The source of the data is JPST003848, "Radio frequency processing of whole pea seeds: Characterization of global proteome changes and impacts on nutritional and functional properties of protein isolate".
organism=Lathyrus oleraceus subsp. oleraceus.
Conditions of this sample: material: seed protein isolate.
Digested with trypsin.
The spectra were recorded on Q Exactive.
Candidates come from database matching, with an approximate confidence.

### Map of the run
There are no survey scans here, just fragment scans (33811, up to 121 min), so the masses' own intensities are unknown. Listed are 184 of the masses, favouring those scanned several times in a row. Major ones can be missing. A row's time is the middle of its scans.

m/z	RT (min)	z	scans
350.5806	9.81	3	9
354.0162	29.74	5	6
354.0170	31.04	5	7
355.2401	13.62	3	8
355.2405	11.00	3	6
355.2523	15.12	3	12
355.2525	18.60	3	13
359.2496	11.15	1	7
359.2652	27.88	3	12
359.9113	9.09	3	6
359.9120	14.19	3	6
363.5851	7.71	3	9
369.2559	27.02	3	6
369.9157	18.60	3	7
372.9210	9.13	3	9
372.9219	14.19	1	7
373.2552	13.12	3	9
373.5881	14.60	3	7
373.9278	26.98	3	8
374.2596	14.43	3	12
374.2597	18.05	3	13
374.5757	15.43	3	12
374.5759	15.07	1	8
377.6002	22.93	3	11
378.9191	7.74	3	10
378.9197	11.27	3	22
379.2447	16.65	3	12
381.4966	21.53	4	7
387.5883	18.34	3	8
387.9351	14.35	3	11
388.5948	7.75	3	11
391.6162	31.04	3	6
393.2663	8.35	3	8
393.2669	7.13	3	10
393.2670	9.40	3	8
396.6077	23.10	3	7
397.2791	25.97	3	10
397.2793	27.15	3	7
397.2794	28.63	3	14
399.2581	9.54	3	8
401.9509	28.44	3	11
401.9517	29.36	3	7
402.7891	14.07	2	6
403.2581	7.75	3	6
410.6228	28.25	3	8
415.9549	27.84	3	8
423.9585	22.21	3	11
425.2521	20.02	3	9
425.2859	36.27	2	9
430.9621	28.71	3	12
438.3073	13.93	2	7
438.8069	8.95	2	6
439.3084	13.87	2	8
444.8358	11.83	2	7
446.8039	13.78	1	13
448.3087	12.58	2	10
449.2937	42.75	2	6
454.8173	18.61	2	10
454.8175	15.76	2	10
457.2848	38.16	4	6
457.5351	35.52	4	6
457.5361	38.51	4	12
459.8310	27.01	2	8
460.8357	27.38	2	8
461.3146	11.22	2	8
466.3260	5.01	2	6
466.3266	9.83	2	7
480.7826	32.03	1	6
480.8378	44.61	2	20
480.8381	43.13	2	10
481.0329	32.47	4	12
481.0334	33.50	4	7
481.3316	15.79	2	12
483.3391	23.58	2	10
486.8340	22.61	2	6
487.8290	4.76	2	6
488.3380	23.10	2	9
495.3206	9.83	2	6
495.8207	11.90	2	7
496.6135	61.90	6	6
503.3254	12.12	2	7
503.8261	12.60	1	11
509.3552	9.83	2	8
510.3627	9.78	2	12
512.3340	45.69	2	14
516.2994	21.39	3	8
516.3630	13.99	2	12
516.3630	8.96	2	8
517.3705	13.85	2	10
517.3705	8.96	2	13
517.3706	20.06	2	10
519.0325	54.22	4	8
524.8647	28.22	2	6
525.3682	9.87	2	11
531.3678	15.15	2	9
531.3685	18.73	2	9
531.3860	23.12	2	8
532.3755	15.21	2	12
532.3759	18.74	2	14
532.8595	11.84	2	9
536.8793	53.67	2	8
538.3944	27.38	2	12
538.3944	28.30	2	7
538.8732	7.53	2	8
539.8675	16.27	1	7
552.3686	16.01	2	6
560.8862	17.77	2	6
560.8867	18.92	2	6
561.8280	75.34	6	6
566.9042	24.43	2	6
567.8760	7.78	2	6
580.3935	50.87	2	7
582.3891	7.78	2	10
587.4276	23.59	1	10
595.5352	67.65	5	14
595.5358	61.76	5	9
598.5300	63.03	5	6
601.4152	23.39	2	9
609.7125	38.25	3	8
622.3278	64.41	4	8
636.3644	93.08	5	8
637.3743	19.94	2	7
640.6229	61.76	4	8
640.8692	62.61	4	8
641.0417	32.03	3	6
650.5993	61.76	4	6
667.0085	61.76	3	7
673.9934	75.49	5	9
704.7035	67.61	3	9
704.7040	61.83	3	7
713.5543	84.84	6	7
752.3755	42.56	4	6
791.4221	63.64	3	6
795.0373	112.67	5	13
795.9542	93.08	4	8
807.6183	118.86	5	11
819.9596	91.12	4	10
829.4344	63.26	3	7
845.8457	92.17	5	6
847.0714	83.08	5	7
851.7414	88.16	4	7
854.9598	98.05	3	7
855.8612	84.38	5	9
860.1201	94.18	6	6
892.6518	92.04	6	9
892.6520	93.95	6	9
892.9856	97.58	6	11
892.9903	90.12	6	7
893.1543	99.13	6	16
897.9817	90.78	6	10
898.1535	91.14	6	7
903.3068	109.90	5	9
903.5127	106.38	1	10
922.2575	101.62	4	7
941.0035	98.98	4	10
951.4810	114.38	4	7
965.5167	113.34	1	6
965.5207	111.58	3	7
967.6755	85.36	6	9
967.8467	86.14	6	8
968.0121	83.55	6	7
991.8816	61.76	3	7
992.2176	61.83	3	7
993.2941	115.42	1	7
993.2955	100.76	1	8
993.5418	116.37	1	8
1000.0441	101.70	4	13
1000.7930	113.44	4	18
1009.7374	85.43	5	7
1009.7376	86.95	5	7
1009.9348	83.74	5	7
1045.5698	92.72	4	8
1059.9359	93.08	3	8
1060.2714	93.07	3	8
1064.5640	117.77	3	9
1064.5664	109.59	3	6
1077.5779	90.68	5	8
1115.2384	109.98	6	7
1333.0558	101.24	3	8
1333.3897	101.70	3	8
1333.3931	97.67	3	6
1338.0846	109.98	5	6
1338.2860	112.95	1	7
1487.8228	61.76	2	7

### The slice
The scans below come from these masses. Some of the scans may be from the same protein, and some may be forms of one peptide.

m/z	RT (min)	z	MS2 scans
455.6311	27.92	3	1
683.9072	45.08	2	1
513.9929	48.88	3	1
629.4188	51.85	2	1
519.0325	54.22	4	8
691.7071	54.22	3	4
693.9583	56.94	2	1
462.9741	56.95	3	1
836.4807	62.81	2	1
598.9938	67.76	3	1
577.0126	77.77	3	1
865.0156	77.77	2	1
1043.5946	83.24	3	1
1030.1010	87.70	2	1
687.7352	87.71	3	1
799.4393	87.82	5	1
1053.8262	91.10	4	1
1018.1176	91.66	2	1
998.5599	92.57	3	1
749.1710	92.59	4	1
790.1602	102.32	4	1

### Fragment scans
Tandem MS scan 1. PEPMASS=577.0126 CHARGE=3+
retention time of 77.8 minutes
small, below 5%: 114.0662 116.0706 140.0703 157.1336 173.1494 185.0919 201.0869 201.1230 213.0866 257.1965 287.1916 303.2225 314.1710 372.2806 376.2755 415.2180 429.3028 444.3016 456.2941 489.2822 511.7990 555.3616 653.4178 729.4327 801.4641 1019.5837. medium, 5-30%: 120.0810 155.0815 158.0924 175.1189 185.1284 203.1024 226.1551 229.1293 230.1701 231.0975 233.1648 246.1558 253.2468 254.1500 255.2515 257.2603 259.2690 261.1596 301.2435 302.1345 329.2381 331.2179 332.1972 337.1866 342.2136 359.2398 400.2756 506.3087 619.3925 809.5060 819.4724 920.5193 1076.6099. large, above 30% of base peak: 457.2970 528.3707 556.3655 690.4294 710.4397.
Proposed sequence: [TMT6plex]-VAGVPGVTEALFLAR
Certainty: 99%
Competing matches: -
Fragment annotation:
ion	m/z
b4	556.3655
b3	457.2970
b6	710.4397
a4	528.3707
y6	690.4294
int. PG	155.0815
y8	920.5193
b2	400.2756
y4	506.3087
tag ion	230.1701
y5	619.3925
y1	175.1189
b1	329.2381
y7	819.4724
int. TE	231.0975
immonium F	120.0810
a1	301.2435
int. TEA	302.1345
int. TE-CO	203.1024
int. LF	261.1596
int. LF-CO	233.1648
y3	359.2398
y2	246.1558
y2-NH3	229.1293
int. ALF	332.1972
int. AL	185.1284
int. GVP	254.1500
y10	1076.6099
b7	809.5060
y1-NH3	158.0924
y3-NH3	342.2136
a3	429.3028
int. EAL	314.1710
int. EA	201.0869
y4-NH3	489.2822
a2	372.2806
int. AL-CO	157.1336
int. TE-H2O	213.0866
b5	653.4178
int. TEAL	415.2180
int. VT	201.1230
y9	1019.5837
y7-H2O	801.4641

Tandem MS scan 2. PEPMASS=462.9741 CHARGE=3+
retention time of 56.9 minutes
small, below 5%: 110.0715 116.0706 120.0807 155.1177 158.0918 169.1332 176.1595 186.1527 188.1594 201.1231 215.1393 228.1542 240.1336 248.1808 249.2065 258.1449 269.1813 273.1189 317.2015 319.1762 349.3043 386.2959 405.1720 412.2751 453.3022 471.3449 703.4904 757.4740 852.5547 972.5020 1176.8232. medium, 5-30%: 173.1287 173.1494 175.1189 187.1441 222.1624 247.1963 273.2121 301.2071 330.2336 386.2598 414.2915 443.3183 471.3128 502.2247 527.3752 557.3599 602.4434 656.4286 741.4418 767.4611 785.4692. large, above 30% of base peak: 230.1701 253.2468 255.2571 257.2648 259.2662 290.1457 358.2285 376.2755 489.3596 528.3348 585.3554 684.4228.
Proposed sequence: [TMT6plex]-QIGGVTILK[TMT6plex]
Certainty: 99%
Competing matches: -
Fragment annotation:
ion	m/z
b4	585.3554
y2	489.3596
y1	376.2755
tag ion	230.1701
b1	358.2285
b3	528.3348
b5	684.4228
a5	656.4286
int. TI-CO	187.1441
b6-H2O	767.4611
b2	471.3128
b6	785.4692
a1	330.2336
y3	602.4434
a4	557.3599
int. VT-CO	173.1287
a2	443.3183
int. VT	201.1231
int. TI	215.1393
y4	703.4904
a6	757.4740
int. GVT	258.1449
int. GVT-H2O	240.1336
b2-H2O	453.3022

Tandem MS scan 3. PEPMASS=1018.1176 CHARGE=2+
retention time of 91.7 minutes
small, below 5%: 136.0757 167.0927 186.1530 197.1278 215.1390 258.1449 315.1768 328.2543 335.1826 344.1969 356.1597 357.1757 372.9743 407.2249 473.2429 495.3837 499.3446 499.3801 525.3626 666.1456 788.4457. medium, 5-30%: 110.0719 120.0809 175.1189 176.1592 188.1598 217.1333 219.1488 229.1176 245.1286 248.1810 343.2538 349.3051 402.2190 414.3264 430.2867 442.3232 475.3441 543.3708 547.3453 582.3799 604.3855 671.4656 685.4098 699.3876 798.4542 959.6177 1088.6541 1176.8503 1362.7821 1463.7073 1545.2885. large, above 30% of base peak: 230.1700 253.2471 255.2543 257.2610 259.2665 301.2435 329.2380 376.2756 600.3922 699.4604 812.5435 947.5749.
Proposed sequence: [TMT6plex]-VLTGVLFEPFVEVK[TMT6plex]
Certainty: 99%
Competing matches: -
Fragment annotation:
ion	m/z
tag ion	230.1700
b1	329.2380
b4	600.3922
b5	699.4604
b6	812.5435
y1	376.2756
y6	947.5749
a1	301.2435
immonium F	120.0809
b2	442.3232
y2	475.3441
y3	604.3855
a5	671.4656
b3	543.3708
b8	1088.6541
b7	959.6177
b4-H2O	582.3799
a2	414.3264
b3-H2O	525.3626
y12-H2O++	788.4457
int. EPFV	473.2429
int. PFV	344.1969
int. TGV	258.1449

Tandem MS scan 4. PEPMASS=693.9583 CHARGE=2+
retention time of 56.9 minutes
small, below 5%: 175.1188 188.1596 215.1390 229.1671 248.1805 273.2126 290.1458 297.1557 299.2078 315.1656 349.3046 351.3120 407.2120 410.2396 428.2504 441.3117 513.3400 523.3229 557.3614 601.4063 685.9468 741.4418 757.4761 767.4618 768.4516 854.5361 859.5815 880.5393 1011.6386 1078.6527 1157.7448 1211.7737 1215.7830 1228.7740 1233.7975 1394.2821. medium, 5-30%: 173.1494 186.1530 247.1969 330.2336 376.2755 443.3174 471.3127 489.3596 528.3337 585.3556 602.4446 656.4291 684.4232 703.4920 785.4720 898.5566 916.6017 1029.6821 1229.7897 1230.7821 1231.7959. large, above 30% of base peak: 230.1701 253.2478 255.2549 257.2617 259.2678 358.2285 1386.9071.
Same neutral mass as scan 2, in a different charge state and at about the same time. Shared peaks include that scan's b3, b4, b5, b6, y1, y2, y3 and y4.
Proposed sequence: [TMT6plex]-QIGGVTILK[TMT6plex]
Certainty: 99%
Competing matches: -
Fragment annotation:
ion	m/z
tag ion	230.1701
b1	358.2285
prec	1386.9071
a1	330.2336
y1	376.2755
b6	785.4720
y2	489.3596
b4	585.3556
b5	684.4232
y4	703.4920
b2	471.3127
y7	916.6017
y3	602.4446
a5	656.4291
b7	898.5566
y8	1029.6821
b3	528.3337
a2	443.3174
b6-H2O	767.4618
b7-H2O	880.5393
y6	859.5815
int. GGVT	315.1656
a6	757.4761
b8	1011.6386
b6-NH3	768.4516
a4	557.3614

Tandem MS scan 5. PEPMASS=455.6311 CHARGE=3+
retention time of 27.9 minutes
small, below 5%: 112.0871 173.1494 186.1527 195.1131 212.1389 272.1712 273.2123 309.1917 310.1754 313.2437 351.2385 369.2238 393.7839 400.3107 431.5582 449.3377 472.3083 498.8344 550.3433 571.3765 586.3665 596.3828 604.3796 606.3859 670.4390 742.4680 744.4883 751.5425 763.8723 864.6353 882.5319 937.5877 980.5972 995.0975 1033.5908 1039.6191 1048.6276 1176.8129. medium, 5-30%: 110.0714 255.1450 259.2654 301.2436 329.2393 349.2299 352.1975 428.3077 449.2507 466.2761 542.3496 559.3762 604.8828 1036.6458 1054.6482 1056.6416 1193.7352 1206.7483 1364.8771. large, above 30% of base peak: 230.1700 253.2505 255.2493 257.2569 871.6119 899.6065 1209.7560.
Proposed sequence: [TMT6plex]-VVNK[TMT6plex]PPPR
Certainty: 99%
Competing matches: -
Fragment annotation:
ion	m/z
tag ion	230.1700
b4	899.6065
a4	871.6119
prec	1364.8771
y4	466.2761
y7	1036.6458
b2	428.3077
b1	329.2393
a1	301.2436
b3	542.3496
y3-NH3	352.1975
y2-NH3	255.1450
y4-NH3	449.2507
y2	272.1712
int. VNK[TMT6plex]	571.3765
y3	369.2238
immonium R-NH3	112.0871
a2	400.3107
b5++	498.8344

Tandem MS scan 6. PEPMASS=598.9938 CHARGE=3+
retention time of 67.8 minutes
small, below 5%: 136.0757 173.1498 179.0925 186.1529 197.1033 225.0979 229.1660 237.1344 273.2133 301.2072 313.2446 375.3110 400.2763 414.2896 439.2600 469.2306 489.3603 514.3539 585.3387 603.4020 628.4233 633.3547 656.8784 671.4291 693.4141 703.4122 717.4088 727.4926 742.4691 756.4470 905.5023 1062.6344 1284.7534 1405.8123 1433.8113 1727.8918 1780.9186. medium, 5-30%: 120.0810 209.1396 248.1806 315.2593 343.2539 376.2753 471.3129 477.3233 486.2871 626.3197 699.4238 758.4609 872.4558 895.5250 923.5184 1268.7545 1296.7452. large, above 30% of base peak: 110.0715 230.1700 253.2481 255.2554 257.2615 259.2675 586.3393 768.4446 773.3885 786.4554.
Proposed sequence: [+229.1629]-IGADLSHVFC[+45.9877]TK[+229.1629]
Certainty: 90%
Competing matches: -
Fragment annotation:
ion	m/z
immonium H	110.0715
b4	586.3393
b6	786.4554
tag ion	230.1700
y4	773.3885
b6-H2O	768.4446
y1	376.2753
b5	699.4238
immonium F	120.0810
y3	626.3197
a6	758.4609
y2	477.3233
y5	872.4558
b1	343.2539
a7	895.5250
b7	923.5184
int. HV-CO	209.1396
a1	315.2593
b3	471.3129
b7-H2O	905.5023
int. SH-CO	197.1033
b2	400.2763
int. HV	237.1344
int. SH	225.0979
a5	671.4291

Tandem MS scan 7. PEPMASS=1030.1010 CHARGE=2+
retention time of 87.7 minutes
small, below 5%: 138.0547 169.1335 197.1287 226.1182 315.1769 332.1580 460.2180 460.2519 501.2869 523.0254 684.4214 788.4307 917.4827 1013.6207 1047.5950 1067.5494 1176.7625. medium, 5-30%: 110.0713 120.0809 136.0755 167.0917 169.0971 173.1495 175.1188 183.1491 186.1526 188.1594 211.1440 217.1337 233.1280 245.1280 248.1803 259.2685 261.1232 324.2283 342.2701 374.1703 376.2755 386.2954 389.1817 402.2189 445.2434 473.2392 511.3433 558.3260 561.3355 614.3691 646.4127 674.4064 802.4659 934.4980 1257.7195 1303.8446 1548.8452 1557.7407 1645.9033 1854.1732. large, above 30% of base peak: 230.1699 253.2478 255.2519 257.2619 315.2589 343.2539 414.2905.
Proposed sequence: [TMT6plex]-LAPYQPILPFEVLSSR
Certainty: 90%
Competing matches: -
Fragment annotation:
ion	m/z
tag ion	230.1699
b1	343.2539
b2	414.2905
a1	315.2589
y11	1257.7195
y14	1645.9033
y8	934.4980
int. PFE	374.1703
a2	386.2954
int. PYQ	389.1817
y1	175.1188
immonium F	120.0809
b5	802.4659
int. PF	245.1280
int. PY-CO	233.1280
a4	646.4127
int. PFEV	473.2392
int. PI-CO	183.1491
immonium Y	136.0755
int. PI	211.1440
b4	674.4064
int. PY	261.1232
y5	561.3355
int. AP	169.0971
int. PF-CO	217.1337
y4-NH3	445.2434
b3	511.3433
y13	1548.8452
int. PIL	324.2283
int. QP	226.1182
y3-NH3	332.1580
int. APYQ	460.2180

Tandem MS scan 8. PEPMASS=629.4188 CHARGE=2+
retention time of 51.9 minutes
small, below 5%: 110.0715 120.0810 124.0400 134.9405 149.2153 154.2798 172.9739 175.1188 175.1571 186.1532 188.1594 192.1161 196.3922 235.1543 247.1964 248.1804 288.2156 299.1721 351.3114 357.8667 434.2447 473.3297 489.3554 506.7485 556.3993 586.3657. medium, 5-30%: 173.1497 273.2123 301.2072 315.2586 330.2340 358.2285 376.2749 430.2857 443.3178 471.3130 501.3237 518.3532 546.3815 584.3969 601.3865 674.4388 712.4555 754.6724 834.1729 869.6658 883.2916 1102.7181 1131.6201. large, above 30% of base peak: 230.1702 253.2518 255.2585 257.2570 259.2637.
Proposed sequence: [TMT6plex]-AGLIQGIK[TMT6plex]
Certainty: 99%
Competing matches: -
Fragment annotation:
ion	m/z
tag ion	230.1702
b3	471.3130
y1	376.2749
b2	358.2285
y3	546.3815
a1	273.2123
b1	301.2072
a3	443.3178
b5	712.4555
b4	584.3969
y4	674.4388
a2	330.2340
y2	489.3554
a4	556.3993

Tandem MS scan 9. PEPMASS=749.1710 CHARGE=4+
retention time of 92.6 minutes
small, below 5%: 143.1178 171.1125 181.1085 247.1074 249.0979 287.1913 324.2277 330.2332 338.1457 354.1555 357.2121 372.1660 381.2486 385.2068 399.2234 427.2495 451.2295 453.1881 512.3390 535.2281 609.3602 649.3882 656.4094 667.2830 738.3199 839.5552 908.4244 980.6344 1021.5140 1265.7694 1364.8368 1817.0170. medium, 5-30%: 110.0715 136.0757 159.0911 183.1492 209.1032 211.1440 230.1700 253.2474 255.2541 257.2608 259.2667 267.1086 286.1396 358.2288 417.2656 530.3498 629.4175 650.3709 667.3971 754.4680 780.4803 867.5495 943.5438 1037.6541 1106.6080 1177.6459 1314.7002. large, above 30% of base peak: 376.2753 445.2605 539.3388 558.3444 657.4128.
Proposed sequence: [TMT6plex]-GASLVPLLGIDVWEHAYYLQYK[TMT6plex]
Certainty: 99%
Competing matches: -
Fragment annotation:
ion	m/z
b5	657.4128
b4	558.3444
y2	539.3388
b3	445.2605
y1	376.2753
int. PL-CO	183.1492
a4	530.3498
y3	667.3971
int. PL	211.1440
b7	867.5495
y6	1106.6080
immonium H	110.0715
tag ion	230.1700
y4	780.4803
y5	943.5438
immonium Y	136.0757
a5	629.4175
y7	1177.6459
b6	754.4680
y3-NH3	650.3709
int. HA	209.1032
int. GID	286.1396
immonium W	159.0911
y8	1314.7002
b2	358.2288
b9	1037.6541
a3	417.2656
int. EH	267.1086
y3-H2O	649.3882
int. EHA	338.1457
b3-H2O	427.2495
int. PLLGID	609.3602
int. PLLG	381.2486
int. WEH	453.1881
int. PLL	324.2277
int. LGID	399.2234
a2	330.2332
b11	1265.7694
int. GIDV	385.2068
int. EH-H2O	249.0979
int. LG	171.1125
b15	1817.0170
int. HAY	372.1660
b8	980.6344
b1	287.1913
a7	839.5552
int. HA-CO	181.1085
int. HAYY	535.2281
b12	1364.8368
int. LG-CO	143.1178

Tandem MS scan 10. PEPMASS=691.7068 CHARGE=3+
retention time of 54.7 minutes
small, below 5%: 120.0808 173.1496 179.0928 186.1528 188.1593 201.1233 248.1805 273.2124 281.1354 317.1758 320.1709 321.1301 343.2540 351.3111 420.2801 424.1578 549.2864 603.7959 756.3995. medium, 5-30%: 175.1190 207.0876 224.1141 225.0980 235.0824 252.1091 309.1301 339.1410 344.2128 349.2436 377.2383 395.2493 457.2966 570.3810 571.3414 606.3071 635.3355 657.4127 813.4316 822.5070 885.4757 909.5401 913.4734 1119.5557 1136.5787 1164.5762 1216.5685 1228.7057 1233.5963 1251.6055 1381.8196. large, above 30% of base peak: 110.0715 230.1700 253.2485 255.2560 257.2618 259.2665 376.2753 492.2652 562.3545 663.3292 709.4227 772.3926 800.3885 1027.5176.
Proposed sequence: [TMT6plex]-FN[Deamidated]GGGHINHSIFWK[TMT6plex]
Certainty: 99%
Competing matches: -
Fragment annotation:
ion	m/z
b6	800.3885
b2	492.2652
tag ion	230.1700
immonium H	110.0715
a6	772.3926
b5	663.3292
y3	709.4227
y1	376.2753
y2	562.3545
b8	1027.5176
y5	909.5401
y4	822.5070
b1	377.2383
a5	635.3355
b7	913.4734
b10-H2O	1233.5963
int. NH	252.1091
a9	1136.5787
b4	606.3071
int. HS-H2O	207.0876
int. HS	225.0980
a1	349.2436
b10	1251.6055
b9	1164.5762
int. GGGH	309.1301
int. NH-CO	224.1141
a7	885.4757
int. NHS	339.1410
immonium F	120.0808
int. NHS-H2O	321.1301
b3	549.2864
int. SI	201.1233

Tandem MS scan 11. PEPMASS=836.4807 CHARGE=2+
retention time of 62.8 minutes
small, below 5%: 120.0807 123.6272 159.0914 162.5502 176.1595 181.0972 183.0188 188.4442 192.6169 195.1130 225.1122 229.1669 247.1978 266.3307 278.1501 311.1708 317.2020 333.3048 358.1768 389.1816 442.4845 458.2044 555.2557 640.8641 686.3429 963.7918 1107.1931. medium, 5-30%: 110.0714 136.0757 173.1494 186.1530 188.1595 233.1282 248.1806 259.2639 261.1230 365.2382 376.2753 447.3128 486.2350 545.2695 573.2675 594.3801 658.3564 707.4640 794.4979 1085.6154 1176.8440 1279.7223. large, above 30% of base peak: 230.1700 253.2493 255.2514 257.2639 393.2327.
Proposed sequence: [TMT6plex]-YPPYQSIFAK[TMT6plex]
Certainty: 99%
Competing matches: -
Fragment annotation:
ion	m/z
tag ion	230.1700
b1	393.2327
y3	594.3801
a1	365.2382
y5	794.4979
y1	376.2753
y9	1279.7223
y2	447.3128
int. PPYQ	486.2350
immonium Y	136.0757
int. PPYQS	573.2675
y7	1085.6154
y4	707.4640
immonium F	120.0807
int. PPY	358.1768
int. PYQ	389.1816

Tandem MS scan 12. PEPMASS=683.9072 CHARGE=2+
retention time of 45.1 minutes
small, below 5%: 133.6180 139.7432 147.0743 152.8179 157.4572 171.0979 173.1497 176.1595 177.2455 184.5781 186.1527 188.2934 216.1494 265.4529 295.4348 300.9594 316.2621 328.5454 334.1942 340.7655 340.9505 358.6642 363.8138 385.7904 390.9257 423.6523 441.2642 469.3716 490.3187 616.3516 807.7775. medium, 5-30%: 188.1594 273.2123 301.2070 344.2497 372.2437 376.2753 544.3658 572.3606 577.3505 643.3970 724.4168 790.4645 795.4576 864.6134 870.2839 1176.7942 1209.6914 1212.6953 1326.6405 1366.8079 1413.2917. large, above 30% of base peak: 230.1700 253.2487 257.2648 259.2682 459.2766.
Proposed sequence: [TMT6plex]-AASIAFSNK[TMT6plex]
Certainty: 99%
Competing matches: -
Fragment annotation:
ion	m/z
tag ion	230.1700
b3	459.2766
prec	1366.8079
b5	643.3970
b1	301.2070
b2	372.2437
b4	572.3606
y5	795.4576
y3	577.3505
a1	273.2123
y1	376.2753
a4	544.3658
y4	724.4168
b6	790.4645
a2	344.2497
b3-H2O	441.2642
y2	490.3187

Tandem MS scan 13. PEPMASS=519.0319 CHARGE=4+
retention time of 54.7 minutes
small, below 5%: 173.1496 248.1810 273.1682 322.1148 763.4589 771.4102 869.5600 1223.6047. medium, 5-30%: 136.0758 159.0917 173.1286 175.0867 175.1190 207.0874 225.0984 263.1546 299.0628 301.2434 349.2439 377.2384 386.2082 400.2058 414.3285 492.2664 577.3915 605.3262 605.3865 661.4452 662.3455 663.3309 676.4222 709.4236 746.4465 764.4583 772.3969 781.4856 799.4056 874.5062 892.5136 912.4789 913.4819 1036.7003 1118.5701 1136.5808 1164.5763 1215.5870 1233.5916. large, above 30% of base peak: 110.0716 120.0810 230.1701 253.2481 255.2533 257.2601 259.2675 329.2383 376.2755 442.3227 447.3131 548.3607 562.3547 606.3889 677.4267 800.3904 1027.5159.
The same neutral mass as scan 10, at another charge and at about the same time. Recurring here: that scan's b5, b6, b7, b8, b9, y1, y2 and y3.
Proposed sequence: [TMT6plex]-FN[Deamidated]GGGHINHSIFWK[TMT6plex]
Certainty: 85%
Competing matches: [TMT6plex]-FNGGGHIN[Deamidated]HSIFWK[TMT6plex], probability 15%
The peaks do not settle the modification site.
Fragment annotation (first sequence):
ion	m/z
y1	376.2755
immonium H	110.0716
tag ion	230.1701
b6	800.3904
b8	1027.5159
y2	562.3547
immonium F	120.0810
a9	1136.5808
a6	772.3969
b9	1164.5763
y3	709.4236
b5	663.3309
immonium W	159.0917
b7	913.4819
b1	377.2384
b10-H2O	1233.5916
b2	492.2664
y5-NH3	892.5136
a1	349.2439
y2-NH3++	273.1682

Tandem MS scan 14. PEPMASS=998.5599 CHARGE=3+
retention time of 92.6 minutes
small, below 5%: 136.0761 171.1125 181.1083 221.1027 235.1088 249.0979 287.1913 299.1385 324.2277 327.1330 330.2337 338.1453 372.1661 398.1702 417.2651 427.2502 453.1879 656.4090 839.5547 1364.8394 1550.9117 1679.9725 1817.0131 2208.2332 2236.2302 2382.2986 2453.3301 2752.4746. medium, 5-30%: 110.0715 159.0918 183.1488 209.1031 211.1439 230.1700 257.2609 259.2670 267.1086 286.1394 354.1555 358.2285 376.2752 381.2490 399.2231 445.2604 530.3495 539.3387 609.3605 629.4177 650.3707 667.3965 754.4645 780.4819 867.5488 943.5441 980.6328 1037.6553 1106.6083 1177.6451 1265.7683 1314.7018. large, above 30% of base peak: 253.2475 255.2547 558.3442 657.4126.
Same neutral mass as scan 9, in a different charge state and at about the same time. Shared peaks include that scan's y1, y2, y3, y4, y5, y6, y7 and y8.
Proposed sequence: [TMT6plex]-GASLVPLLGIDVWEHAYYLQYK[TMT6plex]
Certainty: 99%
Competing matches: -
Fragment annotation:
ion	m/z
b5	657.4126
b4	558.3442
b7	867.5488
b3	445.2604
immonium H	110.0715
y2	539.3387
tag ion	230.1700
y1	376.2752
a4	530.3495
y6	1106.6083
y3	667.3965
b9	1037.6553
y4	780.4819
b6	754.4645
y5	943.5441
a5	629.4177
int. PLLGID	609.3605
y7	1177.6451
immonium W	159.0918
b8	980.6328
b11	1265.7683
int. PL-CO	183.1488
int. PL	211.1439
int. HA	209.1031
int. PLLG	381.2490
y3-NH3	650.3707
int. LGID	399.2231
y8	1314.7018
b2	358.2285
int. GID	286.1394
int. EH	267.1086
int. EHA	338.1453
immonium Y	136.0761
int. PLL	324.2277
b1	287.1913
int. WEH	453.1879
a2	330.2337
int. HAY	372.1661
a3	417.2651
b13	1550.9117
int. HA-CO	181.1083
b12	1364.8394
int. EH-H2O	249.0979
a7	839.5547
b15	1817.0131
int. AYY	398.1702
int. LG	171.1125
int. YY	327.1330
b3-H2O	427.2502
int. YY-CO	299.1385
int. AY	235.1088

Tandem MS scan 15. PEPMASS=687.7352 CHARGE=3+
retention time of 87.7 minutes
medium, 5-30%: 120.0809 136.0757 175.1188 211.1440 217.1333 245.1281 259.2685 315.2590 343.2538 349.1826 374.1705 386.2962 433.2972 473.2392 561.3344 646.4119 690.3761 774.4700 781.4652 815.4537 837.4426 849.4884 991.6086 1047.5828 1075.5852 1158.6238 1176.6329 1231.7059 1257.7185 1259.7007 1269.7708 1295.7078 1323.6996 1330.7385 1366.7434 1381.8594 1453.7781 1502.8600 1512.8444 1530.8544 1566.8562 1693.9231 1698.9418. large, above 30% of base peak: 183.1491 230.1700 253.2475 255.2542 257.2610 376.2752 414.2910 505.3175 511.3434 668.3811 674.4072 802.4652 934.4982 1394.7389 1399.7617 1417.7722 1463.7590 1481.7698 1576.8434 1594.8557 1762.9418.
Proposed sequence: [TMT6plex]-LAPYQPILPFEVLSSR selected as M+2
Certainty: 99%
Competing matches: -
Fragment annotation:
ion	m/z
b2	414.2910
y8	934.4982
b5	802.4652
b4	674.4072
tag ion	230.1700
b3	511.3434
y11	1257.7185
immonium Y	136.0757
immonium F	120.0809
b1	343.2538
int. PFE	374.1705
y9	1047.5828
a4	646.4119
a5	774.4700
y6	690.3761
int. PFEV	473.2392
y7	837.4426
y5	561.3344
a1	315.2590
y1	175.1188
a2	386.2962
y3	349.1826

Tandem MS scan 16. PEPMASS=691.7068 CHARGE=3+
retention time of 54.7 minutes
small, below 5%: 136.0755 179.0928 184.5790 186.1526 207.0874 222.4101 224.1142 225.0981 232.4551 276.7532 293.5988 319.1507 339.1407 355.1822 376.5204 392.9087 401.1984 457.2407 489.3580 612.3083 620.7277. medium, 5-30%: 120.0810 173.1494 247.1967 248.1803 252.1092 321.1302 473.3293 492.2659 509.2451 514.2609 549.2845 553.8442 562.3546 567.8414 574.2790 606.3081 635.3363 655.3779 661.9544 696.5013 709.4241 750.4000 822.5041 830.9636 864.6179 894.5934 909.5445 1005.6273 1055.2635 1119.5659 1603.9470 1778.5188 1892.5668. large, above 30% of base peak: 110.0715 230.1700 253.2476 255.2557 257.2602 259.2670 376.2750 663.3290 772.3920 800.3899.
The same precursor as scan 10 and at about the same time. The peaks in common include that scan's b4, b5, b6, y1, y2, y3, y4 and y5.
Proposed sequence: [TMT6plex]-FN[Deamidated]GGGHINHSIFWK[TMT6plex]
Certainty: 98%
Competing matches: -
Fragment annotation:
ion	m/z
tag ion	230.1700
b6	800.3899
a6	772.3920
immonium H	110.0715
b5	663.3290
y1	376.2750
y2	562.3546
y3	709.4241
b2	492.2659
b4	606.3081
a5	635.3363
b8++	514.2609
y5	909.5445
immonium F	120.0810
int. GGH	252.1092
b9-NH3++	574.2790
int. NHS-H2O	321.1302
y4	822.5041
b3	549.2845
b7++	457.2407
int. NHS	339.1407

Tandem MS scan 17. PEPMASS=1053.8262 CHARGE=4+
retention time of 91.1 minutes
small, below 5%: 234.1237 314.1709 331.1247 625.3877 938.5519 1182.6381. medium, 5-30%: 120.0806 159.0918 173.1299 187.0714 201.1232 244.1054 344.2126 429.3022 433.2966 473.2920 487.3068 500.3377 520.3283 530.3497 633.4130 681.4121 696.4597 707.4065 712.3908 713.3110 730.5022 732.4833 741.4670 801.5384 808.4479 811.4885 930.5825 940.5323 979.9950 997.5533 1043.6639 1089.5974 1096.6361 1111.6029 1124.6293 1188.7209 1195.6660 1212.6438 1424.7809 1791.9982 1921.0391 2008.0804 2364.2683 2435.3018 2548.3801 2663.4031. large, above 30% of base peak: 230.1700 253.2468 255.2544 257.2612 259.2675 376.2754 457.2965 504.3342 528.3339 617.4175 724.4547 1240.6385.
Proposed sequence: [TMT6plex]-NLAPVSEGGGEPPK[TMT6plex]ESLGWAIDTNFGSLEALIQK[TMT6plex]
Certainty: 99%
Competing matches: -
Fragment annotation:
ion	m/z
b3	528.3339
y2	504.3342
tag ion	230.1700
y1	376.2754
y3	617.4175
b2	457.2965
b11	1240.6385
b5	724.4547
y4	730.5022
b1	344.2126
y5	801.5384
b20	2435.3018
y6	930.5825
y2-NH3	487.3068
b19	2364.2683
b15	1921.0391
b16	2008.0804
immonium F	120.0806
a2	429.3022
b7	940.5323
immonium W	159.0918
b6	811.4885
a11	1212.6438
b18++	1089.5974
b14	1791.9982
b22	2663.4031
a3	500.3377
int. SL-CO	173.1299
a5	696.4597
b8	997.5533
int. EPPK[TMT6plex]	681.4121
y7	1043.6639
b21	2548.3801
b10	1111.6029
int. EG	187.0714
int. SL	201.1232
int. LEA	314.1709
int. DTN	331.1247
b4	625.3877
b19++	1182.6381

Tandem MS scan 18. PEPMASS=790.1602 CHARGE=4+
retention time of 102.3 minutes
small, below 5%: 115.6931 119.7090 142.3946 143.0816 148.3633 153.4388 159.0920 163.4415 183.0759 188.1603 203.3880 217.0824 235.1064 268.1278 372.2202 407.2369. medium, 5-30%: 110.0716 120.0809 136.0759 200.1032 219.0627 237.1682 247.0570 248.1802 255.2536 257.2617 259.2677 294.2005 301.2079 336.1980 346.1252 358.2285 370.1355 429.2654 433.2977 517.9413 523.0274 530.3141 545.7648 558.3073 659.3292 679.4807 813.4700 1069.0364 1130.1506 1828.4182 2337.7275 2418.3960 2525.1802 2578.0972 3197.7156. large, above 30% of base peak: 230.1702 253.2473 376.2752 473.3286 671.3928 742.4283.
Proposed sequence: [+229.1629]-AQEIAAQC[+45.9877]NLPC[+45.9877]VYLVDSGGAFLPK[+229.1629]
Certainty: 90%
Competing matches: -
Fragment annotation:
ion	m/z
y2	473.3286
b5	742.4283
tag ion	230.1702
b4	671.3928
y1	376.2752
immonium F	120.0809
b3	558.3073
int. PC[+45.9877]	247.0570
b2	429.2654
b6	813.4700
int. PC[+45.9877]V	346.1252
y2++	237.1682
immonium Y	136.0759
int. PC[+45.9877]-CO	219.0627
int. AQ	200.1032
a3	530.3141
b1	301.2079
int. AA	143.0816

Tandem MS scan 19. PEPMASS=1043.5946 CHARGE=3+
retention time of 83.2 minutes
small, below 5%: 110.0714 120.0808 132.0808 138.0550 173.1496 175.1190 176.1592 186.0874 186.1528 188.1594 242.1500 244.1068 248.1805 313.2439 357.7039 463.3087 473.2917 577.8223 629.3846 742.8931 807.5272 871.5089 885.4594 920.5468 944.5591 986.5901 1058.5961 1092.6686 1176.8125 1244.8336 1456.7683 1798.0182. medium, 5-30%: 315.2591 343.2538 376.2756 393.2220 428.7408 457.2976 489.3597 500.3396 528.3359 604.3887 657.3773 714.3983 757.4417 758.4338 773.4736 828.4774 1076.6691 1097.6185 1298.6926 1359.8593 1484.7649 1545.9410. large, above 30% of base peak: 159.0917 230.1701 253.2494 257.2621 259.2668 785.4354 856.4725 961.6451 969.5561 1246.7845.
Proposed sequence: [TMT6plex]-INAEGAALQGSGWVWLGLDK[TMT6plex]DLK[TMT6plex]
Certainty: 99%
Competing matches: -
Fragment annotation:
ion	m/z
tag ion	230.1701
b7	856.4725
b6	785.4354
y4	961.6451
immonium W	159.0917
y7	1246.7845
b8	969.5561
y2	489.3597
b4	657.3773
b5	714.3983
y1	376.2756
a1	315.2591
b1	343.2538
b9	1097.6185
b2	457.2976
y8	1359.8593
b12	1298.6926
b3	528.3359
y3	604.3887
y5	1076.6691
y9	1545.9410
a6	757.4417
y9++	773.4736
a7	828.4774
a3	500.3396
b13	1484.7649
a13	1456.7683
int. DK[TMT6plex]	473.2917
int. NA	186.0874
y12++	944.5591
int. GW	244.1068
int. LQ	242.1500
a4	629.3846

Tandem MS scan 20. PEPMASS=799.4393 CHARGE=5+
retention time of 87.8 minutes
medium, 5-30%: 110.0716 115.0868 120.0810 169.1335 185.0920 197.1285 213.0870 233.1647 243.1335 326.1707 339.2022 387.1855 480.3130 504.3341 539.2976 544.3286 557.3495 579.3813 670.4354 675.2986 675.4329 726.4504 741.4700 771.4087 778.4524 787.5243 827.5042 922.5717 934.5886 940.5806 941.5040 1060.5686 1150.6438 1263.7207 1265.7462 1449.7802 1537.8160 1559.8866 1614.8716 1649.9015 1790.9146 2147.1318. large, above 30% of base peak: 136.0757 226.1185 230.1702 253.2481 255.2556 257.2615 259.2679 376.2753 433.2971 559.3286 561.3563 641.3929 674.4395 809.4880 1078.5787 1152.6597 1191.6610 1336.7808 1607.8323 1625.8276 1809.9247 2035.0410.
Proposed sequence: [TMT6plex]-LHVFTLPDLAYDYGALEPVISGEIMQIHHQK[TMT6plex]
Certainty: 99%
Competing matches: -
Fragment annotation:
ion	m/z
b5-H2O	809.4880
b8	1152.6597
tag ion	230.1702
y3	641.3929
immonium Y	136.0757
y1	376.2753
y27-NH3++	1625.8276
b10	1336.7808
immonium H	110.0716
b2	480.3130
b5	827.5042
y4	778.4524
immonium F	120.0810
b6	940.5806
b12	1614.8716
y2	504.3341
b3	579.3813
b9	1265.7462
b6-H2O	922.5717
int. LPD	326.1707
y12	1649.9015
y7	1150.6438
b4	726.4504
int. PDLAYD	675.2986
y10	1449.7802
int. ISGE	387.1855
y8	1263.7207

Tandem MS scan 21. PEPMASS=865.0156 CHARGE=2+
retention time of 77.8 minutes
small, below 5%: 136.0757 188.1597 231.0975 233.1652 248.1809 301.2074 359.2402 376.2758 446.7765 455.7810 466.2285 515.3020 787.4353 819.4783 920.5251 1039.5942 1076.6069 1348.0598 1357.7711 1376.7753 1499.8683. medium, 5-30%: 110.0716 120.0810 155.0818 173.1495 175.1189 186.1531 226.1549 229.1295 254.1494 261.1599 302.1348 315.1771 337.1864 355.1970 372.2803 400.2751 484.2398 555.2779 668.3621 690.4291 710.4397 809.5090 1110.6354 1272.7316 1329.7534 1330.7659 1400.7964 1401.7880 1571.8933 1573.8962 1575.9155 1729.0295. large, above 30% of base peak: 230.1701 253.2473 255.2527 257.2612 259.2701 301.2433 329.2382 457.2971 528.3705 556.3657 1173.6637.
Same neutral mass as scan 1, in a different charge state and at about the same time. The peaks in common include that scan's b6, b7, y1, y3, y6, y7, y8 and y10.
Proposed sequence: [TMT6plex]-VAGVPGVTEALFLAR
Certainty: 99%
Competing matches: -
Fragment annotation:
ion	m/z
tag ion	230.1701
b3	457.2971
b4	556.3657
y11	1173.6637
a1	301.2433
b1	329.2382
a4	528.3705
b2	400.2751
y1	175.1189
prec	1729.0295
y14 M+1	1401.7880
y6	690.4291
y14	1400.7964
int. PGVTEA	555.2779
immonium F	120.0810
int. GVP	254.1494
int. TEA	302.1348
b10	1110.6354
y13 M+1	1330.7659
y13	1329.7534
int. PGVT	355.1970
b6	710.4397
b7	809.5090
int. PGVTE	484.2398
y2-NH3	229.1295
y12	1272.7316
a2	372.2803
y3	359.2402
y10	1076.6069
y8	920.5251
b9	1039.5942
y7	819.4783

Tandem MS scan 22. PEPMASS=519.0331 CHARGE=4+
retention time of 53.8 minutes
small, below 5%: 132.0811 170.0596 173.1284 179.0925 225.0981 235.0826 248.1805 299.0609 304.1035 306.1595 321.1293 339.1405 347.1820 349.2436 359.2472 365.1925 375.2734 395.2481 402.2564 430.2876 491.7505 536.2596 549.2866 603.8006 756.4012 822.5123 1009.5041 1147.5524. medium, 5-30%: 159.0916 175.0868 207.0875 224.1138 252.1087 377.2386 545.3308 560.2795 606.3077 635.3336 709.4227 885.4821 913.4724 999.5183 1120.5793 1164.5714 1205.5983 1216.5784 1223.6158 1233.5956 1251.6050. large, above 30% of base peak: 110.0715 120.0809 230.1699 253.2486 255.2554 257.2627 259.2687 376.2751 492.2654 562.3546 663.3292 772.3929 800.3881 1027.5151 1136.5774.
Same neutral mass as scan 10, in a different charge state. Recurring here: that scan's b7, b8, b9, b10, y1, y2, y3 and y4.
Proposed sequence: [TMT6plex]-FN[Deamidated]GGGHINHSIFWK[TMT6plex]
Certainty: 99%
Competing matches: -
Fragment annotation:
ion	m/z
b6	800.3881
immonium H	110.0715
b8	1027.5151
y1	376.2751
a6	772.3929
y2	562.3546
b5	663.3292
b2	492.2654
immonium F	120.0809
tag ion	230.1699
a9	1136.5774
y3	709.4227
b10-H2O	1233.5956
b7	913.4724
immonium W	159.0916
b9	1164.5714
a7	885.4821
b1	377.2386
b10	1251.6050
y2-NH3	545.3308
b4	606.3077
a10	1223.6158
a5	635.3336
a8	999.5183
int. HS-H2O	207.0875
int. NH	252.1087
int. NH-CO	224.1138
b8-H2O	1009.5041
b3	549.2866
a1	349.2436
int. NHS-H2O	321.1293
b9-NH3	1147.5524
int. HS	225.0981
int. HIN	365.1925
y4	822.5123
int. NHS	339.1405
y1-NH3	359.2472

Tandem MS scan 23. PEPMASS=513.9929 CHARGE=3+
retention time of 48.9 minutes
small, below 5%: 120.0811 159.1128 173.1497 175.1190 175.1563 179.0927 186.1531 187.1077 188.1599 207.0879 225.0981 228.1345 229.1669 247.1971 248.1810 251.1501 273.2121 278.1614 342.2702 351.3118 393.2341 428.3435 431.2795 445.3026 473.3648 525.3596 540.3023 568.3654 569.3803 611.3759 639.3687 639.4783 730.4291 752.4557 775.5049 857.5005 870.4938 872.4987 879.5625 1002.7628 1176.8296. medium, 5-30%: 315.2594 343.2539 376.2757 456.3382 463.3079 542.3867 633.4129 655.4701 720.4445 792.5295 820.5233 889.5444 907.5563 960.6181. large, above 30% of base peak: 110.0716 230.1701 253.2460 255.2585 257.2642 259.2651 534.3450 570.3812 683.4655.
Proposed sequence: [TMT6plex]-LLNLHSVASK[TMT6plex]
Certainty: 99%
Competing matches: -
Fragment annotation:
ion	m/z
b3	570.3812
immonium H	110.0716
b4	683.4655
tag ion	230.1701
y3	534.3450
b2	456.3382
y5	720.4445
b1	343.2539
a4	655.4701
y2	463.3079
y1	376.2757
b6-H2O	889.5444
y4	633.4129
a3	542.3867
b6	907.5563
b5	820.5233
a5	792.5295
a1	315.2594
int. HS	225.0981
int. SV-CO	159.1128
int. HS-H2O	207.0879
a2	428.3435
a6	879.5625
int. LN	228.1345
y6	857.5005
int. SV	187.1077
int. LH	251.1501

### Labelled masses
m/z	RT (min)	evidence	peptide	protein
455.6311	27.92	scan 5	[TMT6plex]-VVNK[TMT6plex]PPPR	Cytoplasmic 60S subunit biogenesis factor REI1 1 (A0A9D5A5X3)
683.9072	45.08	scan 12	[TMT6plex]-AASIAFSNK[TMT6plex]	ATP-dependent (S)-NAD(P)H-hydrate dehydratase (A0A9D5H090)
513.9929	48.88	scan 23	[TMT6plex]-LLNLHSVASK[TMT6plex]	Ferritin (A0A9D4Y7B2)
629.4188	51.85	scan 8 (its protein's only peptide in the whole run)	[TMT6plex]-AGLIQGIK[TMT6plex]	Polygalacturonase (A0A9D4WBC8) (rests on one peptide)
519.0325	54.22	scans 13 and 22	[TMT6plex]-FN[Deamidated]GGGHINHSIFWK[TMT6plex]	Superoxide dismutase (A0A9D5AH16)
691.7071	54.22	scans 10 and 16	[TMT6plex]-FN[Deamidated]GGGHINHSIFWK[TMT6plex]	Superoxide dismutase (A0A9D5AH16)
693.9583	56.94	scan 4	[TMT6plex]-QIGGVTILK[TMT6plex]	ATP-dependent (S)-NAD(P)H-hydrate dehydratase (A0A9D5H090)
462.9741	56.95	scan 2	[TMT6plex]-QIGGVTILK[TMT6plex]	ATP-dependent (S)-NAD(P)H-hydrate dehydratase (A0A9D5H090)
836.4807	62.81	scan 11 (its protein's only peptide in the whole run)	[TMT6plex]-YPPYQSIFAK[TMT6plex]	V-type proton ATPase subunit d2 (A0A9D5B6R5) (rests on one peptide)
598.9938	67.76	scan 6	[+229.1629]-IGADLSHVFC[+45.9877]TK[+229.1629]	ATP-dependent (S)-NAD(P)H-hydrate dehydratase (A0A9D5H090)
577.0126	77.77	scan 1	[TMT6plex]-VAGVPGVTEALFLAR	Cytoplasmic 60S subunit biogenesis factor REI1 1 (A0A9D5A5X3)
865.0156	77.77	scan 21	[TMT6plex]-VAGVPGVTEALFLAR	Cytoplasmic 60S subunit biogenesis factor REI1 1 (A0A9D5A5X3)
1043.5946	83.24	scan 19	[TMT6plex]-INAEGAALQGSGWVWLGLDK[TMT6plex]DLK[TMT6plex]	Superoxide dismutase (A0A9D5AH16)
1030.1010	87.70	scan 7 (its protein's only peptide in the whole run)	[TMT6plex]-LAPYQPILPFEVLSSR	histidinol-phosphate transaminase (A0A9D5BHR9) (rests on one peptide)
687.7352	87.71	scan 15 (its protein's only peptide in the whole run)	[TMT6plex]-LAPYQPILPFEVLSSR selected as M+2	histidinol-phosphate transaminase (A0A9D5BHR9) (rests on one peptide)
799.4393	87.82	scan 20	[TMT6plex]-LHVFTLPDLAYDYGALEPVISGEIMQIHHQK[TMT6plex]	Superoxide dismutase (A0A9D5AH16)
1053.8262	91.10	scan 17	[TMT6plex]-NLAPVSEGGGEPPK[TMT6plex]ESLGWAIDTNFGSLEALIQK[TMT6plex]	Superoxide dismutase (A0A9D5AH16)
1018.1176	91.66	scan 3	[TMT6plex]-VLTGVLFEPFVEVK[TMT6plex]	Ferritin (A0A9D4Y7B2)
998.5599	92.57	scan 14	[TMT6plex]-GASLVPLLGIDVWEHAYYLQYK[TMT6plex]	Superoxide dismutase (A0A9D5AH16)
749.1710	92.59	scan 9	[TMT6plex]-GASLVPLLGIDVWEHAYYLQYK[TMT6plex]	Superoxide dismutase (A0A9D5AH16)
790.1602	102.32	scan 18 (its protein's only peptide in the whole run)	[+229.1629]-AQEIAAQC[+45.9877]NLPC[+45.9877]VYLVDSGGAFLPK[+229.1629]	methylcrotonoyl-CoA carboxylase (A0A9D4VN19) (rests on one peptide)

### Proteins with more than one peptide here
- Scans 1, 5 and 21: 2 peptides of Cytoplasmic 60S subunit biogenesis factor REI1 1 (KIW84_060892, A0A9D5A5X3). These scans cover residues 91-105 and 171-178 of its 459 residues.
- Scans 2, 4, 6 and 12: 3 peptides of ATP-dependent (S)-NAD(P)H-hydrate dehydratase (KIW84_014939, A0A9D5H090). These scans cover residues 106-117, 256-264 and 340-348 of its 376 residues.
- Scans 3 and 23: 2 peptides of Ferritin (KIW84_021039, A0A9D4Y7B2). These scans cover residues 88-101 and 226-235 of its 284 residues.
- Scans 9, 10, 13, 14, 16, 17, 19, 20 and 22: 5 peptides of Superoxide dismutase (KIW84_052142, A0A9D5AH16). These scans cover residues 40-70, 107-177 and 194-215 of its 243 residues.